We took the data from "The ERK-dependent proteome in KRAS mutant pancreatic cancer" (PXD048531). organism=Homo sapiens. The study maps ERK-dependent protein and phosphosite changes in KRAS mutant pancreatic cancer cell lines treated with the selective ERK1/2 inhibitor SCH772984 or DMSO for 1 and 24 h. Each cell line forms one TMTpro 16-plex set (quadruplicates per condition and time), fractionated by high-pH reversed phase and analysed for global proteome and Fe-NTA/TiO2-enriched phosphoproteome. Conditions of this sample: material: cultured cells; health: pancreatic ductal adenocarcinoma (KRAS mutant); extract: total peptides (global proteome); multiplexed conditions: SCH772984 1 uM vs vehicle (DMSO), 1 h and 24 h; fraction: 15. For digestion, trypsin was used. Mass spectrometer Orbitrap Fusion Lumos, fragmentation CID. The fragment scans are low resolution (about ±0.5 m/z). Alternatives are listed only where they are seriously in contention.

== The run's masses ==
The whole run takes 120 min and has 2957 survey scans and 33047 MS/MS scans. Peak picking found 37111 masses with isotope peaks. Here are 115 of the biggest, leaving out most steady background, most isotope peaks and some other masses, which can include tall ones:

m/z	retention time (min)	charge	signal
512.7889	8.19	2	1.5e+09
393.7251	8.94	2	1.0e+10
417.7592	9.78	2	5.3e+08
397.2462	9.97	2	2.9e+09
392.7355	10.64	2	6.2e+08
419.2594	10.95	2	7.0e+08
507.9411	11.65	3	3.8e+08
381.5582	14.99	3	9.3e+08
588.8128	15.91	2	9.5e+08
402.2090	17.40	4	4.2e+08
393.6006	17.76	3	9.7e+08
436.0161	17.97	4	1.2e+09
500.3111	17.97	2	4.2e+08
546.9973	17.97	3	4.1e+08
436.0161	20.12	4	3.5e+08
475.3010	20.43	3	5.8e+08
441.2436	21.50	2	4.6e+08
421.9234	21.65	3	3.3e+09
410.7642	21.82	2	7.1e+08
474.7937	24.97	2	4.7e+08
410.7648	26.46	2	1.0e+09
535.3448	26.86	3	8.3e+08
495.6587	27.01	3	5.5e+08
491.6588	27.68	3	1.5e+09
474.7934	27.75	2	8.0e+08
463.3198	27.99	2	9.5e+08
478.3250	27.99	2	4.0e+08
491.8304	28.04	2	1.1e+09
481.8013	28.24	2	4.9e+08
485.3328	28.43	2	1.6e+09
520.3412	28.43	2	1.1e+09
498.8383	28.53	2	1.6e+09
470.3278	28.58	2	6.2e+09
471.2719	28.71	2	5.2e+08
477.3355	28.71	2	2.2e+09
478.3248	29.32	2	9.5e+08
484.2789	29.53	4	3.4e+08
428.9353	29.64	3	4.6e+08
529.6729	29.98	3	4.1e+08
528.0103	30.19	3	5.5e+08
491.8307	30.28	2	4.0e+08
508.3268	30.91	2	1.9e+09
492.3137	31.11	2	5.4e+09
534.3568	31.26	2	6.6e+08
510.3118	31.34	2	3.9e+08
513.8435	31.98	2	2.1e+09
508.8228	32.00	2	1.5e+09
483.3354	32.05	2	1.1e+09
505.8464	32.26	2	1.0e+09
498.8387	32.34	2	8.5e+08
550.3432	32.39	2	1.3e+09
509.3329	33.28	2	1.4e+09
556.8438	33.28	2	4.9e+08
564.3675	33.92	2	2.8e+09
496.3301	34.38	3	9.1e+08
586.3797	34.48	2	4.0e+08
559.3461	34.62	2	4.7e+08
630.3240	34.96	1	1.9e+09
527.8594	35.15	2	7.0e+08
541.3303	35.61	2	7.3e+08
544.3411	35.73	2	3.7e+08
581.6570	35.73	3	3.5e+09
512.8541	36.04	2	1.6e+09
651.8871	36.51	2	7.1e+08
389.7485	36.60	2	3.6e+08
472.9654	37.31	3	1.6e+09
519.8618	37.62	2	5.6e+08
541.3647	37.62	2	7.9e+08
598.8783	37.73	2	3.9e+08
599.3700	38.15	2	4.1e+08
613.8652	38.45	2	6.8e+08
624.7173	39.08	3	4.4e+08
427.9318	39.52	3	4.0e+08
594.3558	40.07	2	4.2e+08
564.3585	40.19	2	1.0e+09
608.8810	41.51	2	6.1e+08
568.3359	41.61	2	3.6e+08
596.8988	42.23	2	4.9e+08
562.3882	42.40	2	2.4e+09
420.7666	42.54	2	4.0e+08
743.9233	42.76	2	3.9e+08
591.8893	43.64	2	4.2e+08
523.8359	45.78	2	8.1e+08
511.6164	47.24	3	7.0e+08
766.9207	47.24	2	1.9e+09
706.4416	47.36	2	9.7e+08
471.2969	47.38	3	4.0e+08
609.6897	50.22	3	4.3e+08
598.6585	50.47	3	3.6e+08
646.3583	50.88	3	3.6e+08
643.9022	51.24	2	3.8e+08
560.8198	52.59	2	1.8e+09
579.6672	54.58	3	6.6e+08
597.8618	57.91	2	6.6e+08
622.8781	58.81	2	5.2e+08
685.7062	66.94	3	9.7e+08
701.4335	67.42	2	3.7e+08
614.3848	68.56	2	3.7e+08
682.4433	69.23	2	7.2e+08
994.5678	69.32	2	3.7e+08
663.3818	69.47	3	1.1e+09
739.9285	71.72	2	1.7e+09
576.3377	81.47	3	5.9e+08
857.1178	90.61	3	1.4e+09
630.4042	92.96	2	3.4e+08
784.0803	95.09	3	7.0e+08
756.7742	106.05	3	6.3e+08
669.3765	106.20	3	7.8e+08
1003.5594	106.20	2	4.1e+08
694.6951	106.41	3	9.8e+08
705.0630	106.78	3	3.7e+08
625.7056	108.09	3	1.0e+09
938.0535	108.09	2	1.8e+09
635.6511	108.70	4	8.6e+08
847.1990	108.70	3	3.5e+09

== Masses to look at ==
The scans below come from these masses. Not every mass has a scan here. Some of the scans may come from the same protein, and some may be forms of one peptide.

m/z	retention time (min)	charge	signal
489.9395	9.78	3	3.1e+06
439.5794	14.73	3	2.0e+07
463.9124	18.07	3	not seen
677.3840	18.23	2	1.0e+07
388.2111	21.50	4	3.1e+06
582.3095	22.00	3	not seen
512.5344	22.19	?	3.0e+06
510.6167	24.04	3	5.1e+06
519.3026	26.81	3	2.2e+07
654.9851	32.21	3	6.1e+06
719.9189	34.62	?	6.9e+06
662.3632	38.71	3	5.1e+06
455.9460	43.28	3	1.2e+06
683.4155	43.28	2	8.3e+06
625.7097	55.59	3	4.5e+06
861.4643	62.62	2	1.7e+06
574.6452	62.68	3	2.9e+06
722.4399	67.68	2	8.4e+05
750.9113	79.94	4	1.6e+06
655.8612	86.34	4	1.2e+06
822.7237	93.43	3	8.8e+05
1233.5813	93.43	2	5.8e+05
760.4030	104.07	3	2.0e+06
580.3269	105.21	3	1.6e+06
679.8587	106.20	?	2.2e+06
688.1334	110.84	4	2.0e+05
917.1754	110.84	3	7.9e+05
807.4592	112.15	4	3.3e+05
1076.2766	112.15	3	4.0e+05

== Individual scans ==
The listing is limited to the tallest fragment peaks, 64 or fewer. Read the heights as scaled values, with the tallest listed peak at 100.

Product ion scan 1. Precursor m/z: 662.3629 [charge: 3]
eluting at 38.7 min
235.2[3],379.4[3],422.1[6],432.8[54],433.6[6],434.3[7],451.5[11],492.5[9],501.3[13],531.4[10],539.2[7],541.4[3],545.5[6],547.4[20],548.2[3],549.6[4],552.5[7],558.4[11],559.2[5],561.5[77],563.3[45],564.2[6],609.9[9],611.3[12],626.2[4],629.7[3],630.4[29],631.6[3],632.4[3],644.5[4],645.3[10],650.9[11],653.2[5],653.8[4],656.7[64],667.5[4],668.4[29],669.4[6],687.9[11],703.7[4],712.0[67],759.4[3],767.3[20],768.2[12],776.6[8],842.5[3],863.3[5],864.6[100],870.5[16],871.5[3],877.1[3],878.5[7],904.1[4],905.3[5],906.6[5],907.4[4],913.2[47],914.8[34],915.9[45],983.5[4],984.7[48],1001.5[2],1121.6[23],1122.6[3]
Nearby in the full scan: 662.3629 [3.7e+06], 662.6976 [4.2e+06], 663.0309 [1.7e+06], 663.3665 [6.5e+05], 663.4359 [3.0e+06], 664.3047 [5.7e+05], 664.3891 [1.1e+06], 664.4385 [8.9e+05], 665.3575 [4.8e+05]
Fragment annotation:
- y1 +K[TMTpro], 451.5
- y2 +C[Carbamidomethyl], 611.3
- y3 +G, 668.4
- y4 +V, 767.3
- y5 +P, 864.6
- y5++, 432.8
- y6 +H, 1001.5
- y6++, 501.3
- y7++ +N, 558.4
- y10++ +PPI, 712.0
- y11++ +E, 776.6
- b2 +[TMTpro]-EE, 563.3
- b5 +PPI, 870.5
- b6 +N, 984.7
- b7 +H, 1121.6
- b7++, 561.5
- b8++ +P, 609.9
- b10++ +VG, 687.9
- a3, 632.4
- prec-H2O+++, 656.7
- b2 isotope, 564.2
- y3 isotope, 669.4
- b5 isotope, 871.5
- b7 isotope, 1122.6
Suggested sequence: [TMTpro]-EEPPINHPVGC[Carbamidomethyl]K[TMTpro] 0.99

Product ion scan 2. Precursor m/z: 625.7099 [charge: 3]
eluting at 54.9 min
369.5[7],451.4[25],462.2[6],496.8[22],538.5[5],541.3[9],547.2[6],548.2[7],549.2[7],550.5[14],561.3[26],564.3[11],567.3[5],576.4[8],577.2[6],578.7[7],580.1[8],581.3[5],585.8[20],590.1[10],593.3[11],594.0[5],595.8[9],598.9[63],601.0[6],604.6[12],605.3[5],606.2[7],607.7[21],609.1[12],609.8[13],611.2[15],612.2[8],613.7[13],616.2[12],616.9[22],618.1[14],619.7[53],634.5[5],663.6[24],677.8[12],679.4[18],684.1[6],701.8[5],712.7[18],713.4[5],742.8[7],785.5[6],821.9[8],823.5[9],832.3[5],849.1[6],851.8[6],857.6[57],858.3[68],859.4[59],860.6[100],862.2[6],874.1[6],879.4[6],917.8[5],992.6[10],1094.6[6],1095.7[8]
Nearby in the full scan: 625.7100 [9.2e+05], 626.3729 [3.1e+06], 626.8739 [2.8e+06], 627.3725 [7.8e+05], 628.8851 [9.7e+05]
Fragment annotation:
- y1 +K[TMTpro], 451.4
- y2 +V, 550.5
- y3 +E, 679.4
- b4++, 541.3
- b5++ +D, 598.9
- b6++ +E, 663.6
- b5-H2O++, 590.1
- prec-H2O+++, 619.7
Suggested sequence: [TMTpro]-K[TMTpro]WGTDEVK[TMTpro] 0.99

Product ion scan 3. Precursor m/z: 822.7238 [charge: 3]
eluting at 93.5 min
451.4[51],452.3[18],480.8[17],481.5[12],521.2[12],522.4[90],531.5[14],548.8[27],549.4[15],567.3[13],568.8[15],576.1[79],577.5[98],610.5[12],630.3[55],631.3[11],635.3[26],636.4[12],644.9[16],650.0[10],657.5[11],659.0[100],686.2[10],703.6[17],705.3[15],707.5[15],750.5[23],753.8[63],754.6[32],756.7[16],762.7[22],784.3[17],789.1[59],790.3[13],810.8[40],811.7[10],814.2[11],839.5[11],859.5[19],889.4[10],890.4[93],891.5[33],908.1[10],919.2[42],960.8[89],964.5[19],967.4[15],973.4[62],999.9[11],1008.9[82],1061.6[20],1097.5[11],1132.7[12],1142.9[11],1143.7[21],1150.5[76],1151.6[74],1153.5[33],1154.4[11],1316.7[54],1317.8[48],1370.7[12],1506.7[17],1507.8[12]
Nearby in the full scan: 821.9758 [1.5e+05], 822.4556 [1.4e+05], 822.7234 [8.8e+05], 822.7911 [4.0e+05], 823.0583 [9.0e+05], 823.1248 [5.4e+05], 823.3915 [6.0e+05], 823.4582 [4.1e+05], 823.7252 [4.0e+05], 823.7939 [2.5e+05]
Fragment annotation:
- y5, 630.3
- y7 +PY, 890.4
- y9 +PY, 1150.5
- y9++, 576.1
- y10++ +Y, 657.5
- y11 +G, 1370.7
- y11++, 686.2
- y12++ +E, 750.5
- b3 +[TMTpro]-NDT, 635.3
- b5 +GF, 839.5
- b8 +QEG, 1153.5
- b8++, 577.5
- b9 +Y, 1316.7
- b9++, 659.0
- b10++ +P, 707.5
- b11++ +Y, 789.1
- b13++ +PY, 919.2
- b9-H2O++, 650.0
- b6 or b14++, 967.4
- y5 isotope, 631.3
- b3 isotope, 636.4
- y7 isotope, 891.5
- b8 isotope, 1154.4
- b9 isotope, 1317.8
Suggested sequence: [TMTpro]-NDTGFQEGYPYPYPHTLY 0.99

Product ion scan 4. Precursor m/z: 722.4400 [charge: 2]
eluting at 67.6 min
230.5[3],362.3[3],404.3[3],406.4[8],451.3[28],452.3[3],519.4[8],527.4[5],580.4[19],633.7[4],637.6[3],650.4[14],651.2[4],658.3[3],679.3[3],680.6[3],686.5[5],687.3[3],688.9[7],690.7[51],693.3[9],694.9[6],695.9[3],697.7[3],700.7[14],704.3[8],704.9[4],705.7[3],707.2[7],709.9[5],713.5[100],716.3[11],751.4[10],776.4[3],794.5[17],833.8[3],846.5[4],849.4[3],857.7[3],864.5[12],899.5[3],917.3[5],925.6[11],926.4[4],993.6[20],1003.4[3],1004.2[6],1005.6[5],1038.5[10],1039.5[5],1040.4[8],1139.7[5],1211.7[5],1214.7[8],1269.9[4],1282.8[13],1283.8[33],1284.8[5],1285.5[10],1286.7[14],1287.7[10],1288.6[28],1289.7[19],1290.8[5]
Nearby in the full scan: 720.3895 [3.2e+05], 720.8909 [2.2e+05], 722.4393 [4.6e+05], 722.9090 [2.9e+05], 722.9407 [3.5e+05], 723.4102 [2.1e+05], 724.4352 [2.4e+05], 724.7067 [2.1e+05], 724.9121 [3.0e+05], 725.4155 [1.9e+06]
Fragment annotation:
- y1 +K[TMTpro], 451.3
- y2 +E, 580.4
- y3 +I, 693.3
- y4 +T, 794.5
- y5 +M, 925.6
- y6 +L, 1038.5
- b1 +[TMTpro]-T, 406.4
- b2 +L, 519.4
- b3 +M, 650.4
- b4 +T, 751.4
- b5 +I, 864.5
- b6 +E, 993.6
- y4-H2O, 776.4
- b5-H2O, 846.5
- prec-H2O++, 713.5
- y1 isotope, 452.3
- b3 isotope, 651.2
- y5 isotope, 926.4
- y6 isotope, 1039.5
Suggested sequence: [TMTpro]-TLMTIEK[TMTpro] 0.99

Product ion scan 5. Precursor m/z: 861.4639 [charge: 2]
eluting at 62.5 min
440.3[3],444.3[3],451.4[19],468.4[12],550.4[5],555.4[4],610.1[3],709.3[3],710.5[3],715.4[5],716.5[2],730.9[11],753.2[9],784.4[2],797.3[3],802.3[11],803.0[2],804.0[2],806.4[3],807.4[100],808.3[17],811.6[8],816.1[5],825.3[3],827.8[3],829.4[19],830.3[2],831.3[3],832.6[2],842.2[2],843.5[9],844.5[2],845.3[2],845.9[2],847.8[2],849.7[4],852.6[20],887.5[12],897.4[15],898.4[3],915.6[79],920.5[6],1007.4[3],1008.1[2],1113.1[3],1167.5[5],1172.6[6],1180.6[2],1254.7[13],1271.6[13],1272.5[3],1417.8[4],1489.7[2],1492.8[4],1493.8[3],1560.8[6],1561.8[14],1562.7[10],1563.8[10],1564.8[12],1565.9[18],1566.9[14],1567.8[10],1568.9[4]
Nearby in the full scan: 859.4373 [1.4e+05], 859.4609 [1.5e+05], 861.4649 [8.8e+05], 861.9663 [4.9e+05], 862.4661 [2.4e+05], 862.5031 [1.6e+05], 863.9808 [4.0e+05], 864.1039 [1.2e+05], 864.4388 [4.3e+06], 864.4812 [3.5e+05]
Fragment annotation:
- y1 +K[TMTpro], 451.4
- y2 +V, 550.4
- y4 +PC[Carbamidomethyl], 807.4
- y5 +L, 920.5
- y8 +SC[Carbamidomethyl]S, 1254.7
- b1 +[TMTpro]-Y, 468.4
- b2 +S, 555.4
- b3 +C[Carbamidomethyl], 715.4
- b4 +S, 802.3
- b5 +L, 915.6
- b7 +PC[Carbamidomethyl], 1172.6
- b8 +V, 1271.6
- b4-H2O, 784.4
- b5-H2O, 897.4
- a1, 440.3
- a5, 887.5
- prec-H2O++, 852.6
- b3 isotope, 716.5
- y4 isotope, 808.3
- b5-H2O isotope, 898.4
- b8 isotope, 1272.5
Suggested sequence: [TMTpro]-YSC[Carbamidomethyl]SLPC[Carbamidomethyl]VK[TMTpro] 0.99

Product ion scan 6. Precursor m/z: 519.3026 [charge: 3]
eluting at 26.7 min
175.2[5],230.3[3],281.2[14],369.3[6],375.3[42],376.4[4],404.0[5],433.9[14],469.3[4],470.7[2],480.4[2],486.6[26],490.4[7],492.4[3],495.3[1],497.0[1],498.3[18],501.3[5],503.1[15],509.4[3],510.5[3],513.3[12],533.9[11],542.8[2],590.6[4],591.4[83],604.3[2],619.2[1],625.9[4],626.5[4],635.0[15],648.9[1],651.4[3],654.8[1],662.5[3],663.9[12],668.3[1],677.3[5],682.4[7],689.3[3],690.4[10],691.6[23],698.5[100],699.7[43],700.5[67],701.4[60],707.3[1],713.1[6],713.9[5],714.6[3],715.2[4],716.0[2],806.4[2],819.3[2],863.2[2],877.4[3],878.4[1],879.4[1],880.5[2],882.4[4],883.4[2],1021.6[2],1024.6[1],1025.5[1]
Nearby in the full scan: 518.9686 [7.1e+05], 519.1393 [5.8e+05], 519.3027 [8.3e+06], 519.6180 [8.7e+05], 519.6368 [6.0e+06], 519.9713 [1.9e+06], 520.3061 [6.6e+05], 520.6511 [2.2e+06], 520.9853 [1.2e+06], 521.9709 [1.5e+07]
Fragment annotation:
- y1 +R, 175.2
- y3 +SL, 375.3
- y4 +D, 490.4
- y6 +AE, 690.4
- b1++ +[TMTpro]-K[TMTpro], 369.3
- b2++ +E, 433.9
- b4++ +AE, 533.9
- b5++ +D, 591.4
- b6++ +S, 635.0
- b7++ +L, 691.6
- prec-H2O+++, 513.3
- y3 isotope, 376.4
Suggested sequence: [TMTpro]-K[TMTpro]EAEDSLR 0.99

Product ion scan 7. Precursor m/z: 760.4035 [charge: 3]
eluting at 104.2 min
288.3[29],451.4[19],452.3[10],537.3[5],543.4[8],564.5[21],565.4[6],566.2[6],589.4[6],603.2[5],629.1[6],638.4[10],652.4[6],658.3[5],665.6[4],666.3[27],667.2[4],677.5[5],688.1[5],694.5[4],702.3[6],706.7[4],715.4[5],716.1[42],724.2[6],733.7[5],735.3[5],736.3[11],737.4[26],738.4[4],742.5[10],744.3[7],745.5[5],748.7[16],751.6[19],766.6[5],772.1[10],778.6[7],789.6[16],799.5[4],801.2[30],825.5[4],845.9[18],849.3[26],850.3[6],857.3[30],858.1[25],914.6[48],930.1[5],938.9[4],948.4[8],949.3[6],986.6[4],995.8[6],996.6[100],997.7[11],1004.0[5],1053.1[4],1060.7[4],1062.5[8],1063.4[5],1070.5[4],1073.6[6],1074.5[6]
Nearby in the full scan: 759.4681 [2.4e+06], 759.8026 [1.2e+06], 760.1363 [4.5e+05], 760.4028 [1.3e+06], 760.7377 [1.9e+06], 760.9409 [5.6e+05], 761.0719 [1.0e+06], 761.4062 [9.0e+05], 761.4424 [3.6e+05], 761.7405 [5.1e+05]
Fragment annotation:
- y2 +LR, 288.3
- y5 +IWD, 702.3
- y6 +F, 849.3
- y7 +V, 948.4
- y8++ +H, 543.4
- y12++, 772.1
- y14++ +AV, 857.3
- b3 +[TMTpro]-YVA, 638.4
- b4 +V, 737.4
- b9++, 666.3
- b10++ +V, 716.1
- b11++ +F, 789.6
- b12++ +I, 845.9
- b13++ +W, 938.9
- b14++ +D, 996.6
- b15++ +L, 1053.1
- b4 isotope, 738.4
- y6 isotope, 850.3
- y7 isotope, 949.3
Suggested sequence: [TMTpro]-YVAVPAC[Carbamidomethyl]EHVFIWDLR 0.99

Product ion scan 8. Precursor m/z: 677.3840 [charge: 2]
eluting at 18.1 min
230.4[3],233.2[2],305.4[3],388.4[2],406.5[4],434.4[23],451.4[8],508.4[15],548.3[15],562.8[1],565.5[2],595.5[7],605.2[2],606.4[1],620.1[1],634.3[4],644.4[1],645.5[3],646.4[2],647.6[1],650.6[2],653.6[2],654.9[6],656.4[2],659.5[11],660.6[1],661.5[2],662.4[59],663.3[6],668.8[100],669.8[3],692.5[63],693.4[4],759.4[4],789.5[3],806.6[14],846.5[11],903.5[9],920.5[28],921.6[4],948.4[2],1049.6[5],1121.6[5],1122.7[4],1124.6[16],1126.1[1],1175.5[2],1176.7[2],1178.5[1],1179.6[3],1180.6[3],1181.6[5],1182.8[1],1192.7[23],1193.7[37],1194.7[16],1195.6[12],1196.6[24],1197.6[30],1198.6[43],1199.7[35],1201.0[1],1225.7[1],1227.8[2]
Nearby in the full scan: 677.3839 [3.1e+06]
Fragment annotation:
- y1 +K[TMTpro], 451.4
- y2 +G, 508.4
- y3 +S, 595.5
- y4 +P, 692.5
- y5 +N, 806.6
- y6 +N, 920.5
- b1 +[TMTpro]-E, 434.4
- b2 +N, 548.3
- b3 +N, 662.4
- b4 +P, 759.4
- b5 +S, 846.5
- b6 +G, 903.5
- y5-NH3, 789.5
- b3-NH3, 645.5
- a1, 406.5
- a3, 634.3
- prec-H2O++, 668.8
- b3 isotope, 663.3
- y4 isotope, 693.4
- y6 isotope, 921.6
Suggested sequence: [TMTpro]-ENNPSGK[TMTpro] 0.99

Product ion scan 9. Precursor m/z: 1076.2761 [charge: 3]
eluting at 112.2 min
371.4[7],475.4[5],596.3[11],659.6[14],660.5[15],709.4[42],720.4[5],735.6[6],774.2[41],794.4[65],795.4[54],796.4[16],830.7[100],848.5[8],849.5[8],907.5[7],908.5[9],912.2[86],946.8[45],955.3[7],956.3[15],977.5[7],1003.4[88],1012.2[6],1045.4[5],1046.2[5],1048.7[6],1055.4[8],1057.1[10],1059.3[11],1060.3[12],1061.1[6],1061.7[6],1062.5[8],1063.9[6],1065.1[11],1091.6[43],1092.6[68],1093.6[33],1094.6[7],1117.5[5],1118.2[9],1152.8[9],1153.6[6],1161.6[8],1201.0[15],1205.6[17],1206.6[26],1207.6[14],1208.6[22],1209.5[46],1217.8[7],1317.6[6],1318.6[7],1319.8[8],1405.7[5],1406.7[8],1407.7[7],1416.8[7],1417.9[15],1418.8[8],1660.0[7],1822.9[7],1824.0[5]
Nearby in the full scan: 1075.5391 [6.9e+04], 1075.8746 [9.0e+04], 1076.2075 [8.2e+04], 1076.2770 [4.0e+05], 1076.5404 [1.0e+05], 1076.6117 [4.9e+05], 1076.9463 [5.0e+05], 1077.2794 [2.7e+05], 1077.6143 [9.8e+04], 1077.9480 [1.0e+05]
Fragment annotation:
- y3 +PVR, 371.4
- y5 +PQ, 596.3
- y7 +PT, 794.4
- y8 +L, 907.5
- y10 +PS, 1091.6
- y11 +N, 1205.6
- y12 +L, 1318.6
- y13 +S, 1405.7
- b2 +[TMTpro]-AV, 475.4
- b4 +FL, 735.6
- b5 +L, 848.5
- b9, 1317.6
- b10 +V, 1416.8
- y9-NH3, 977.5
- b9++ or y12++, 659.6
- b19-H2O++ or b19-NH3++, 1208.6
Suggested sequence: [TMTpro]-AVFLLQNNLVELYSLNPSLPTPQPVR 0.99

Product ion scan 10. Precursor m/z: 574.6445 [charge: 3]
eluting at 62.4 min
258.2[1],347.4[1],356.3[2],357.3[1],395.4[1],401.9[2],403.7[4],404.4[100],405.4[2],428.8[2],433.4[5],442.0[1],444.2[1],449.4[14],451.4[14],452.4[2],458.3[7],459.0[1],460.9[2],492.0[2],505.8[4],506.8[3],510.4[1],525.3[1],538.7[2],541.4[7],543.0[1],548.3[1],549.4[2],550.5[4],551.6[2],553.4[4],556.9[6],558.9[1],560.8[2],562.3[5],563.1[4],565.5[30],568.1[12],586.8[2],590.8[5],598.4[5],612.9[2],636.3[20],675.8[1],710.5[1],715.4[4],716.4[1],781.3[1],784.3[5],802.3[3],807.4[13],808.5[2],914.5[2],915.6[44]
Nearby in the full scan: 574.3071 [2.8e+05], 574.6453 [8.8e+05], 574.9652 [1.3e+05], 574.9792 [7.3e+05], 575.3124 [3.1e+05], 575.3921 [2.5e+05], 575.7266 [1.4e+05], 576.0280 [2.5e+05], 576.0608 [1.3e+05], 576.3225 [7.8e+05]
The same neutral mass as scan 5, at another charge and at about the same time. The peaks in common include that scan's b3, b4, b5, y1, y2 and y4.
Fragment annotation:
- y1 +K[TMTpro], 451.4
- y2 +V, 550.5
- y4 +PC[Carbamidomethyl], 807.4
- y4++, 404.4
- y5++ +L, 460.9
- b3 +[TMTpro]-YSC[Carbamidomethyl], 715.4
- b4 +S, 802.3
- b5 +L, 915.6
- b5++, 458.3
- b7++ +PC[Carbamidomethyl], 586.8
- b8++ +V, 636.3
- y1-H2O, 433.4
- b5-H2O++, 449.4
- y1 isotope, 452.4
- b3 isotope, 716.4
- y4 isotope, 808.5
Suggested sequence: [TMTpro]-YSC[Carbamidomethyl]SLPC[Carbamidomethyl]VK[TMTpro] 0.99

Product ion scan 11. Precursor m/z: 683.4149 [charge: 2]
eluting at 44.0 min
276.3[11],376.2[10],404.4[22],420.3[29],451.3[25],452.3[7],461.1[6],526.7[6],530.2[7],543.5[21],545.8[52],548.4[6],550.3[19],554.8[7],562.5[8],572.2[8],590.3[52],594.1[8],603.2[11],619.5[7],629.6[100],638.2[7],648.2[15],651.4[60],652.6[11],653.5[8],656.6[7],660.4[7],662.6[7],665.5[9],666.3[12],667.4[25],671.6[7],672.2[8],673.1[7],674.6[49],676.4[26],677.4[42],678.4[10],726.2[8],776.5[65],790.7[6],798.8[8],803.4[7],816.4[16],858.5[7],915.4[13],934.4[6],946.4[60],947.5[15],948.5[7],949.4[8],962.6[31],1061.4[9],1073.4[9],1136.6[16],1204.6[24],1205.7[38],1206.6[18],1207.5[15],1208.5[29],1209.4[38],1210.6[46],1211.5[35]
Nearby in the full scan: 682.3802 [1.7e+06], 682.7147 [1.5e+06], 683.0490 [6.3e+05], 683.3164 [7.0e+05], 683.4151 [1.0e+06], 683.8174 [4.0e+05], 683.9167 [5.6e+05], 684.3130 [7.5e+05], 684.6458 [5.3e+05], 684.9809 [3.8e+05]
Fragment annotation:
- y1 +K[TMTpro], 451.3
- y2 +V, 550.3
- y4 +PE, 776.5
- y6 +GE, 962.6
- b1 +[TMTpro]-V, 404.4
- b3 +GE, 590.3
- b5 +PE, 816.4
- b6 +V, 915.4
- b3-H2O, 572.2
- a1, 376.2
- a3, 562.5
- prec-H2O++, 674.6
- y1 isotope, 452.3
Suggested sequence: [TMTpro]-VGEPEVK[TMTpro] 0.90

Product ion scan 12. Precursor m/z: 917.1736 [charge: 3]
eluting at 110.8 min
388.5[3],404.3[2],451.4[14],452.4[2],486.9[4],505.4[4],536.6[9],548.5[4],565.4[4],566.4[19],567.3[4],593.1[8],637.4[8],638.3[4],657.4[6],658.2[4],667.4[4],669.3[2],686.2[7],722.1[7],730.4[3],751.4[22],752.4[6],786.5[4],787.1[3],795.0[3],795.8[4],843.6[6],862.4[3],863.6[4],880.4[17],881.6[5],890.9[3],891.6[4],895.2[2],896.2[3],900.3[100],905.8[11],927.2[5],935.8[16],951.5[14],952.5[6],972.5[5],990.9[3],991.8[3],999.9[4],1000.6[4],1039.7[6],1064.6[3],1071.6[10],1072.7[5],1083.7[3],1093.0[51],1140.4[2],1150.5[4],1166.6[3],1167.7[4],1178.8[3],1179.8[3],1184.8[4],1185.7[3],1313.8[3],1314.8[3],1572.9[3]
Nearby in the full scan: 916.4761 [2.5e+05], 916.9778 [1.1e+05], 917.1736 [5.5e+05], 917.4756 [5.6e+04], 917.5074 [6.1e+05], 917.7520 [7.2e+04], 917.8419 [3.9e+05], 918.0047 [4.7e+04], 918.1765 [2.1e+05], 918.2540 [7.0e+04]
Fragment annotation:
- y1 +K[TMTpro], 451.4
- y2 +D, 566.4
- y3 +A, 637.4
- y4 +N, 751.4
- y5 +E, 880.4
- y6 +A, 951.5
- y7 +L, 1064.6
- b1 +[TMTpro]-V, 404.3
- b5, 730.4
- b6 +L, 843.6
- b7 +E, 972.5
- b8 +V, 1071.6
- b8++, 536.6
- b9 +L, 1184.8
- b10 +E, 1313.8
- b10++, 657.4
- b12++ +EE, 786.5
- b14++ +NL, 900.3
- b15++ +A, 935.8
- b18++ +ENA, 1093.0
- y1 isotope, 452.4
- y2 isotope, 567.3
- y3 isotope, 638.3
- y4 isotope, 752.4
- y5 isotope, 881.6
- y6 isotope, 952.5
- b8 isotope, 1072.7
- b9 isotope, 1185.7
- b10 isotope, 1314.8
Suggested sequence: [TMTpro]-VAIAALEVLEEENLAENADK[TMTpro] 0.99

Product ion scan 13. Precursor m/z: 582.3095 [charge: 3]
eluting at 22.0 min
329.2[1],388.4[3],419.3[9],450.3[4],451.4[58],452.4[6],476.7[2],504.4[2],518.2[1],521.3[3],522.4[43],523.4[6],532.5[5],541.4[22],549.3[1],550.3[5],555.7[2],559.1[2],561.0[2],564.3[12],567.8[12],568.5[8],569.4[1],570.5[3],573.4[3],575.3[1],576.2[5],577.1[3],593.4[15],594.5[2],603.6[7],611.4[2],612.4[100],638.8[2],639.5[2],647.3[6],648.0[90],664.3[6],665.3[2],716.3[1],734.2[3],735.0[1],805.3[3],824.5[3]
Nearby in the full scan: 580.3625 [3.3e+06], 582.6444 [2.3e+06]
Fragment annotation:
- y1 +K[TMTpro], 451.4
- y2 +A, 522.4
- y3 +A, 593.4
- b1 +[TMTpro]-N, 419.3
- b5, 824.5
- b9++, 612.4
- b10++ +A, 648.0
- y2-H2O, 504.4
- b8-H2O++, 567.8
- b10-H2O++, 638.8
- y7++ or b7++, 541.4
- y2 isotope, 523.4
- y3 isotope, 594.5
Suggested sequence: [TMTpro]-NTGSC[Carbamidomethyl]QEAAAK[TMTpro] 0.99

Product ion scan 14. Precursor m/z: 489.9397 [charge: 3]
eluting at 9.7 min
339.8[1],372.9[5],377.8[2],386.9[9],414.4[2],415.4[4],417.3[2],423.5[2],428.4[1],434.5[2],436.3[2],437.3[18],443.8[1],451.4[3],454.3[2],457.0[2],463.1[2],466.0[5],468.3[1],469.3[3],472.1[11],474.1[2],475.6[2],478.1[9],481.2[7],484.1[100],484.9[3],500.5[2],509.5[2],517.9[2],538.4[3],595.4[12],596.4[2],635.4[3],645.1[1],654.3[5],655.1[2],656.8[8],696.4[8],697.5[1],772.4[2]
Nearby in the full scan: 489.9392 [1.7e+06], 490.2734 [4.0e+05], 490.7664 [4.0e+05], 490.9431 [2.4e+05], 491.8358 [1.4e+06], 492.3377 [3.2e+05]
Fragment annotation:
- y1 +K[TMTpro], 451.4
- y2 +S, 538.4
- y3 +G, 595.4
- y4 +T, 696.4
- y8++, 517.9
- b4, 635.4
- b5++ +H, 386.9
- b6++ +T, 437.3
- prec-H2O+++, 484.1
- y3 isotope, 596.4
- y4 isotope, 697.5
Suggested sequence: [TMTpro]-EGGSHTGSK[TMTpro] 0.99

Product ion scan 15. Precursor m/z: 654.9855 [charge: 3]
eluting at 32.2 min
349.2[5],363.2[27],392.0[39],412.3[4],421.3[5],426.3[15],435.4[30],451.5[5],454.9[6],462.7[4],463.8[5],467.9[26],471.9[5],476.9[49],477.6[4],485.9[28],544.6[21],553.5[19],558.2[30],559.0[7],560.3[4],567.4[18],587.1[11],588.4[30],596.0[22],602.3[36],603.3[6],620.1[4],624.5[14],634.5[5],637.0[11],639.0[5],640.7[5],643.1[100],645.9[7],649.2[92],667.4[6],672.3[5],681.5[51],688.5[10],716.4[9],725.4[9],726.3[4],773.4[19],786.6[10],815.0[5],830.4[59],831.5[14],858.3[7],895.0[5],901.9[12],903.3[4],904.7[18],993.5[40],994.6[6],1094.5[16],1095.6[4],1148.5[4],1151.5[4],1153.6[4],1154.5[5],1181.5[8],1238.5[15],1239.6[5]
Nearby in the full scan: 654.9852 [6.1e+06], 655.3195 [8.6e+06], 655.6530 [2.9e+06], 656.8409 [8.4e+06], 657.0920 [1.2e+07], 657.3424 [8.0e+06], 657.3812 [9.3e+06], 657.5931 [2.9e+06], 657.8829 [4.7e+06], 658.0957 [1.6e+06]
Fragment annotation:
- y5, 602.3
- y6 +N, 716.4
- y7 +G, 773.4
- y8 +G, 830.4
- y9 +Y, 993.5
- y10 +T, 1094.5
- y11 +S, 1181.5
- y12 +G, 1238.5
- y13++ +H, 688.5
- b3 +[TMTpro]-PGE, 588.4
- b4 +H, 725.4
- b4++, 363.2
- b6++ +GS, 435.4
- b7++ +T, 485.9
- b8++ +Y, 567.4
- b9++ +G, 596.0
- b10++ +G, 624.5
- b11++ +N, 681.5
- b13++ +PL, 786.6
- b14++ +G, 815.0
- b15++ +C[Carbamidomethyl], 895.0
- b8-H2O++, 558.2
- b9-H2O++, 587.1
- b11-H2O++, 672.3
- a3, 560.3
- b5++ or y3, 392.0
- prec-H2O+++, 649.2
- y5 isotope, 603.3
- b4 isotope, 726.3
- y8 isotope, 831.5
- y9 isotope, 994.6
- y10 isotope, 1095.6
- y12 isotope, 1239.6
Suggested sequence: [TMTpro]-PGEHGSTYGGNPLGC[Carbamidomethyl]R 0.99

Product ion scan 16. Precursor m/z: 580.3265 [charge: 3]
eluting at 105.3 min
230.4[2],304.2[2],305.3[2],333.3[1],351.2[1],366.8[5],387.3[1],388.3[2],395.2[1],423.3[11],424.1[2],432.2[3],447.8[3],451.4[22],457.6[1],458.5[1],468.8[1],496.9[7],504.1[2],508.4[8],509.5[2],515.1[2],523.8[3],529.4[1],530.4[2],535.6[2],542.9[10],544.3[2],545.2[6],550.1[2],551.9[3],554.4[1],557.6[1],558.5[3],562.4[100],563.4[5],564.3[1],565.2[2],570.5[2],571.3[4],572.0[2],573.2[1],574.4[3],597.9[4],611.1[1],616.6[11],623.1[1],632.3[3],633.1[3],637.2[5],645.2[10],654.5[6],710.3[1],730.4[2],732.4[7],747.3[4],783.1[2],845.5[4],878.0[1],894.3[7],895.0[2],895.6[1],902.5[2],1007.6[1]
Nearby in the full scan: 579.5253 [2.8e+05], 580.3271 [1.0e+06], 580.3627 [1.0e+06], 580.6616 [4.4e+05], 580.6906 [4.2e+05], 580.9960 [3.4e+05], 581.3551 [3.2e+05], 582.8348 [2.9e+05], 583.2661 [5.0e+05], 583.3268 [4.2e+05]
Fragment annotation:
- y3 +QER, 432.2
- y5 +SL, 632.3
- y6 +D, 747.3
- y7 +F, 894.3
- y7++, 447.8
- b4, 732.4
- b5 +L, 845.5
- b5++, 423.3
- b6++ +F, 496.9
- b8++ +DS, 597.9
- b9++ +L, 654.5
- b9-H2O++, 645.2
Suggested sequence: [TMTpro]-TLNVLFDSLQER 0.90

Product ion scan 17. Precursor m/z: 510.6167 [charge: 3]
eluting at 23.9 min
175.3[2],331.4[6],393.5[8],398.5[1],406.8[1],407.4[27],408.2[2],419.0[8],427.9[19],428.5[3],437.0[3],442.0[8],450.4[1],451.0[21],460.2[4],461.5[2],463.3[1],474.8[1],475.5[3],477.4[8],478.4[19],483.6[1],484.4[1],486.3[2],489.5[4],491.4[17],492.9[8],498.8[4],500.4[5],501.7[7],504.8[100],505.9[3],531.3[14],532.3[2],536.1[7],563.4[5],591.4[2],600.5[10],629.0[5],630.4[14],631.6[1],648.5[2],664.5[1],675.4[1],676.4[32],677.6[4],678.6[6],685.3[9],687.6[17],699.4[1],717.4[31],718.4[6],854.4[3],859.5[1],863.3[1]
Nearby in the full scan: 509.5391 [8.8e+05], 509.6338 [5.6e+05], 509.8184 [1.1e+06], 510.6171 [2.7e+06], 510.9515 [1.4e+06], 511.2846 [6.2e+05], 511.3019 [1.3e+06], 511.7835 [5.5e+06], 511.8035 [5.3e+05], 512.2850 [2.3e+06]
Fragment annotation:
- y3 +GVR, 331.4
- y4 +E, 460.2
- y5 +A, 531.3
- y6 +V, 630.4
- y7 +S, 717.4
- y8 +H, 854.4
- y8++, 427.9
- b4, 563.4
- b5 +L, 676.4
- b6++ +H, 407.4
- b7++ +S, 451.0
- b8++ +V, 500.4
- b9++ +A, 536.1
- b10++ +E, 600.5
- b11++ +G, 629.0
- b12++ +V, 678.6
- b7-H2O++, 442.0
- b8-H2O++, 491.4
- a3, 478.4
- a5, 648.5
- prec-H2O+++, 504.8
- y5 isotope, 532.3
- y6 isotope, 631.6
- b5 isotope, 677.6
- y7 isotope, 718.4
Suggested sequence: [TMTpro]-SGGGLHSVAEGVR 0.99

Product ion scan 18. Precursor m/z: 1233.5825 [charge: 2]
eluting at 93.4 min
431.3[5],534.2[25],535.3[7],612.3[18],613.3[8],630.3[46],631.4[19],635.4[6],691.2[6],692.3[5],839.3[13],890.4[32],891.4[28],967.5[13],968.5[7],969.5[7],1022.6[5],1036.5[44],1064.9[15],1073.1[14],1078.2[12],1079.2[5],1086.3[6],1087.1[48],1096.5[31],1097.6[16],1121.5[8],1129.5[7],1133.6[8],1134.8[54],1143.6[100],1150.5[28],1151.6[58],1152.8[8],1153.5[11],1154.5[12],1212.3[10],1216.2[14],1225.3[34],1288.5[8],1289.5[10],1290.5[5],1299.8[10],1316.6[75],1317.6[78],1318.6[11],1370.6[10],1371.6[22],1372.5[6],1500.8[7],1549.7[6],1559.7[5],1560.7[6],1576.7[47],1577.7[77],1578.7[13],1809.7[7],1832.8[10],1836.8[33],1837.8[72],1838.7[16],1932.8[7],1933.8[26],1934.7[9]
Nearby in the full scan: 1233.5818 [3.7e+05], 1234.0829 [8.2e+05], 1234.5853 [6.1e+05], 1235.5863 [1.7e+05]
The same neutral mass as scan 3, in a different charge state and at about the same time. The peaks in common include scan 3's b3, b5, b8, b9, y5, y7, y9 and y11.
Fragment annotation:
- y5, 630.3
- y7 +PY, 890.4
- y9 +PY, 1150.5
- y11 +GY, 1370.6
- y16, 1932.8
- b2 +[TMTpro]-ND, 534.2
- b3 +T, 635.4
- b4 +G, 692.3
- b5 +F, 839.3
- b6 +Q, 967.5
- b7 +E, 1096.5
- b8 +G, 1153.5
- b9 +Y, 1316.6
- b11 +PY, 1576.7
- b13 +PY, 1836.8
- b14 +P, 1933.8
- y5-H2O, 612.3
- b11-NH3, 1559.7
- b15++ or y8-NH3, 1036.5
- b2 isotope, 535.3
- y5-H2O isotope, 613.3
- y5 isotope, 631.4
- b6 isotope, 968.5
- b7 isotope, 1097.6
- b9 isotope, 1317.6
- b11-NH3 isotope, 1560.7
- b14 isotope, 1934.7
Suggested sequence: [TMTpro]-NDTGFQEGYPYPYPHTLY 0.99

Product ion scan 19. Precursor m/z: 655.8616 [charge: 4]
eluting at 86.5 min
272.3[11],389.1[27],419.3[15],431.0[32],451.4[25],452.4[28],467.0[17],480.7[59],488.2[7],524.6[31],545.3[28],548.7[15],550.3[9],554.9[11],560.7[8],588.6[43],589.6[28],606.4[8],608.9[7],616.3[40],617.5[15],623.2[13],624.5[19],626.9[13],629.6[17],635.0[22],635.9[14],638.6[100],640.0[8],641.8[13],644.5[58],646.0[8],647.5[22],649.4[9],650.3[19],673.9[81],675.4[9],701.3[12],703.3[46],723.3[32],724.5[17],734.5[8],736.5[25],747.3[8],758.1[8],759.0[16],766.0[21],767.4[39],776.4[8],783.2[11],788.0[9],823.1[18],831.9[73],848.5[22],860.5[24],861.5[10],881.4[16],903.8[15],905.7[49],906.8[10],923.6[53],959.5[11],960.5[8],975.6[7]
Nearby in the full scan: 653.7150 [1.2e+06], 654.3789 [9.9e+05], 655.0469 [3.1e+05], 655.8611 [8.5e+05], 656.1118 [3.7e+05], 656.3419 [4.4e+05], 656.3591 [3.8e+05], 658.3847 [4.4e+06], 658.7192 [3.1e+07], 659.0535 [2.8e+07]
Fragment annotation:
- y1 +K[TMTpro], 451.4
- y2 +V, 550.3
- y4 +PE, 776.4
- y5++ +R, 467.0
- y6++ +D, 524.6
- y8++ +VE, 638.6
- y9++ +E, 703.3
- y11++ +EQ, 831.9
- y11+++, 554.9
- b5, 860.5
- b6 +V, 959.5
- b8++ +EQ, 608.9
- b9++ +E, 673.9
- b10++ +V, 723.3
- y10-H2O++, 758.1
- b5 isotope, 861.5
- b6 isotope, 960.5
Suggested sequence: [TMTpro]-LAGQWVEQEVEDRPEVK[TMTpro] 0.99

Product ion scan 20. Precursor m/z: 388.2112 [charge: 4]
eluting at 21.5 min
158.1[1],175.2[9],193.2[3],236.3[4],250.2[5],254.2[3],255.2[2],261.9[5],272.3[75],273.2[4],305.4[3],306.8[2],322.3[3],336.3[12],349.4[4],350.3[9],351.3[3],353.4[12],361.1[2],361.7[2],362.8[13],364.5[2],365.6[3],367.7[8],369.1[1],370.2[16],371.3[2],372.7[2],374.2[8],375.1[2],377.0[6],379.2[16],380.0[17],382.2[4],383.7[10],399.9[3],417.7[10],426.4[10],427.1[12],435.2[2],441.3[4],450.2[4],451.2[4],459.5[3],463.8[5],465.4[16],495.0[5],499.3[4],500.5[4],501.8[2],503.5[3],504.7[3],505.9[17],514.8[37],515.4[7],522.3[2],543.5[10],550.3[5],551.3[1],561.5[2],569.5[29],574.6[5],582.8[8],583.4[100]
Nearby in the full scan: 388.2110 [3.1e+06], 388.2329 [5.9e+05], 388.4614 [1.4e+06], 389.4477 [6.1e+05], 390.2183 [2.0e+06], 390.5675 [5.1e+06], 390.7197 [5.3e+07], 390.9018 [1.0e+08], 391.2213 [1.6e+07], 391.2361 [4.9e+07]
Fragment annotation:
- y1 +R, 175.2
- y2 +P, 272.3
- y7++, 426.4
- y9++ +PH, 543.5
- y9+++, 362.8
- b1 +[TMTpro]-C[Carbamidomethyl], 465.4
- b3++ +PH, 350.3
- b6++ +VTE, 514.8
- b7++ +H, 583.4
- b6-H2O++, 505.9
Suggested sequence: [TMTpro]-C[Carbamidomethyl]PHVTEHIPR 0.99

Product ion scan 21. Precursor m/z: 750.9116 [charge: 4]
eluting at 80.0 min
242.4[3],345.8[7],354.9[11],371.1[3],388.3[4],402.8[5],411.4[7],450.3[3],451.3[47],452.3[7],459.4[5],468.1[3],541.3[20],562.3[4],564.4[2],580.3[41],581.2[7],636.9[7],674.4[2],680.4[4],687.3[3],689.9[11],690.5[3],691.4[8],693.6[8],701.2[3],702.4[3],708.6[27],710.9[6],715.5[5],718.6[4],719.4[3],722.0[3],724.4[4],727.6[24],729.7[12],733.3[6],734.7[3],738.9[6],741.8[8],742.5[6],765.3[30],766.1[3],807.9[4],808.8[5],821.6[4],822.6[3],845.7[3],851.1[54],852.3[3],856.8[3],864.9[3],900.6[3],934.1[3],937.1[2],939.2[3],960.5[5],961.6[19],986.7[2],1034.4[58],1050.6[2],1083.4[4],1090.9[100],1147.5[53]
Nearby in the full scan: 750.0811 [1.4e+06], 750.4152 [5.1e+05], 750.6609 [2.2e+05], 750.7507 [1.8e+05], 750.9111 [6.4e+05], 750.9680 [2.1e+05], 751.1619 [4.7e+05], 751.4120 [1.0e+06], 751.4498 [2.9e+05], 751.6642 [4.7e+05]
Fragment annotation:
- y1 +K[TMTpro], 451.3
- y2 +E, 580.3
- y3 +Q, 708.6
- y3++, 354.9
- y4 +I, 821.6
- y12++, 864.9
- b9++, 693.6
- b13++, 934.1
- b15++ +AE, 1034.4
- b16++ +I, 1090.9
- b17++ +I, 1147.5
- y3-NH3, 691.4
- y1 isotope, 452.3
- y2 isotope, 581.2
Suggested sequence: [TMTpro]-ENQQIINQIQESHAEIIQEK[TMTpro] 0.90

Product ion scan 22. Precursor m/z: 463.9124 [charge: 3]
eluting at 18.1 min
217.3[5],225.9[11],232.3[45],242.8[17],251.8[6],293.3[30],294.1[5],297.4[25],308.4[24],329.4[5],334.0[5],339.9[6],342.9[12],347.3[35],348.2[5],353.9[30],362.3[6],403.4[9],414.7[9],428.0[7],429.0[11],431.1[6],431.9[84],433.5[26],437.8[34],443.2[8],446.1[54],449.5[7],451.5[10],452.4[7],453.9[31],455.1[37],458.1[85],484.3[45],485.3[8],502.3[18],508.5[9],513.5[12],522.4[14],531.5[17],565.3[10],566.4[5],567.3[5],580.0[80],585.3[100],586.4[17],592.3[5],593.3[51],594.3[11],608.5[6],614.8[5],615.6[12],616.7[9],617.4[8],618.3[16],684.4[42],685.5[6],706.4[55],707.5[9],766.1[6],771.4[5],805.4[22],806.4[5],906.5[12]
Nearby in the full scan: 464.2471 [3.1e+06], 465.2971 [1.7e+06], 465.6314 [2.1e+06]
Fragment annotation:
- y2 +GR, 232.3
- y3 +N[Deamidated], 347.3
- y4 +H, 484.3
- y4++, 242.8
- y5 +T, 585.3
- y5++, 293.3
- y6 +V, 684.4
- y6++, 342.9
- b2 +[TMTpro]-QC[Carbamidomethyl], 593.3
- b3 +L, 706.4
- b4 +V, 805.4
- b4++, 403.4
- b5 +T, 906.5
- b5++, 453.9
- b6++ +H, 522.4
- b7++ +N[Deamidated], 580.0
- b8++ +G, 608.5
- y5-H2O, 567.3
- b6-H2O++, 513.5
- a2, 565.3
- prec-H2O+++, 458.1
- y4 isotope, 485.3
- y5 isotope, 586.4
- b2 isotope, 594.3
- y6 isotope, 685.5
- b3 isotope, 707.5
- b4 isotope, 806.4
Suggested sequence: [TMTpro]-QC[Carbamidomethyl]LVTHN[Deamidated]GR 0.99

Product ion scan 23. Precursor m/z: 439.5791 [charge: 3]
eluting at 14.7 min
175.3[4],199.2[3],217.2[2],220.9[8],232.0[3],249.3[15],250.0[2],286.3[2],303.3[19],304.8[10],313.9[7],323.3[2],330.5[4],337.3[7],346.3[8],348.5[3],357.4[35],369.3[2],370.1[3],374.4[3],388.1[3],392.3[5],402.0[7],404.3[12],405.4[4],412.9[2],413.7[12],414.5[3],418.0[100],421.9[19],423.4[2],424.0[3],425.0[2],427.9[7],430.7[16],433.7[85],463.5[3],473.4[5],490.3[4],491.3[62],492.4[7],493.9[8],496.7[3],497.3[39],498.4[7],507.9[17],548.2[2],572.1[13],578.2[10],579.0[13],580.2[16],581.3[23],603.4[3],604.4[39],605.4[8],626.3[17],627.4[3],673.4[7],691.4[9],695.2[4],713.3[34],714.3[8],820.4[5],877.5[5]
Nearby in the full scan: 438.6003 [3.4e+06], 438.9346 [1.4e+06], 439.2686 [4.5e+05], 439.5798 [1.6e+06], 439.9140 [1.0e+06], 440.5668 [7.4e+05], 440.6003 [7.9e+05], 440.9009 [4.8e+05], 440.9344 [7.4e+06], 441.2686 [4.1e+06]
Fragment annotation:
- y3++ +HQR, 220.9
- y4 +G, 497.3
- y4++, 249.3
- y5 +E, 626.3
- y5++, 313.9
- y6 +S, 713.3
- y6++, 357.4
- y7++ +L, 413.7
- b1 +[TMTpro]-S, 392.3
- b2 +V, 491.3
- b3 +L, 604.4
- b4 +S, 691.4
- b4++, 346.3
- b5 +E, 820.4
- b6 +G, 877.5
- b7++ +H, 507.9
- b8++ +Q, 572.1
- y5-H2O++, 304.8
- b2-H2O, 473.4
- b4-H2O, 673.4
- prec-H2O+++, 433.7
- b2 isotope, 492.4
- y4 isotope, 498.4
- b3 isotope, 605.4
- y5 isotope, 627.4
- y6 isotope, 714.3
Suggested sequence: [TMTpro]-SVLSEGHQR 0.99

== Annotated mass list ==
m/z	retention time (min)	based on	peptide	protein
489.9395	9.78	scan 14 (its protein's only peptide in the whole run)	[TMTpro]-EGGSHTGSK[TMTpro]	NOS1AP (rests on one peptide)
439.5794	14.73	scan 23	[TMTpro]-SVLSEGHQR	CIAO1
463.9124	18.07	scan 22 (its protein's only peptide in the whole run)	[TMTpro]-QC[Carbamidomethyl]LVTHN[Deamidated]GR	CLCN3 (or a close relative) (rests on one peptide)
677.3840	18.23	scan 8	[TMTpro]-ENNPSGK[TMTpro]	KDM2A
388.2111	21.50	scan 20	[TMTpro]-C[Carbamidomethyl]PHVTEHIPR	LSS
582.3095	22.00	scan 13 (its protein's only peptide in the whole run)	[TMTpro]-NTGSC[Carbamidomethyl]QEAAAK[TMTpro]	SPTLC2 (rests on one peptide)
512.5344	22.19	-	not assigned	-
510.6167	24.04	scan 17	[TMTpro]-SGGGLHSVAEGVR	ZNHIT6
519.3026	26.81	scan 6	[TMTpro]-K[TMTpro]EAEDSLR	NARS1
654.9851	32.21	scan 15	[TMTpro]-PGEHGSTYGGNPLGC[Carbamidomethyl]R	OAT
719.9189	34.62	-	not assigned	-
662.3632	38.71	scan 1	[TMTpro]-EEPPINHPVGC[Carbamidomethyl]K[TMTpro]	ZNHIT6
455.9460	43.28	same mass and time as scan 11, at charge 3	[TMTpro]-VGEPEVK[TMTpro]	ZNHIT6
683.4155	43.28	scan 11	[TMTpro]-VGEPEVK[TMTpro]	ZNHIT6
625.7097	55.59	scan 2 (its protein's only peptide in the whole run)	[TMTpro]-K[TMTpro]WGTDEVK[TMTpro]	ANXA4 (rests on one peptide)
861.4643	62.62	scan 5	[TMTpro]-YSC[Carbamidomethyl]SLPC[Carbamidomethyl]VK[TMTpro]	ZNHIT6
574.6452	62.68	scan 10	[TMTpro]-YSC[Carbamidomethyl]SLPC[Carbamidomethyl]VK[TMTpro]	ZNHIT6
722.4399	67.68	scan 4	[TMTpro]-TLMTIEK[TMTpro]	RB1CC1
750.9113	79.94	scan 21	[TMTpro]-ENQQIINQIQESHAEIIQEK[TMTpro]	RB1CC1
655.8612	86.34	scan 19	[TMTpro]-LAGQWVEQEVEDRPEVK[TMTpro]	ZNHIT6
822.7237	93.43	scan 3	[TMTpro]-NDTGFQEGYPYPYPHTLY	MRPL37
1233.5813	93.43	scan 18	[TMTpro]-NDTGFQEGYPYPYPHTLY	MRPL37
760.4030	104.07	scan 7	[TMTpro]-YVAVPAC[Carbamidomethyl]EHVFIWDLR	WDR3
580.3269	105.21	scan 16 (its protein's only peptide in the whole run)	[TMTpro]-TLNVLFDSLQER	KIF20B (rests on one peptide)
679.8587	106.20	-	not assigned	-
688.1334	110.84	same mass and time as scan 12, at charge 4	[TMTpro]-VAIAALEVLEEENLAENADK[TMTpro]	OAT
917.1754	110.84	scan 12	[TMTpro]-VAIAALEVLEEENLAENADK[TMTpro]	OAT
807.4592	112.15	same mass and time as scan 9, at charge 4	[TMTpro]-AVFLLQNNLVELYSLNPSLPTPQPVR	WDR3
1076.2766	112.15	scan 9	[TMTpro]-AVFLLQNNLVELYSLNPSLPTPQPVR	WDR3

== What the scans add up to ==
- Scans 1, 5, 10, 11, 17 and 19: 5 peptides of Box C/D snoRNA protein 1 (ZNHIT6, Q9NWK9). These scans cover residues 11-23, 92-108, 132-138, 201-212 and 238-246 of its 470 residues.
- Scans 4 and 21: 2 peptides of RB1-inducible coiled-coil protein 1 (RB1CC1, Q8TDY2). These scans cover residues 1020-1039 and 1127-1133 of its 1594 residues.
- Scans 7 and 9: 2 peptides of WD repeat-containing protein 3 (WDR3, Q9UNX4). These scans cover residues 38-53 and 380-405 of its 943 residues.
- Scans 12 and 15: 2 peptides of Ornithine aminotransferase, mitochondrial (OAT, P04181). These scans cover residues 316-351 of its 439 residues.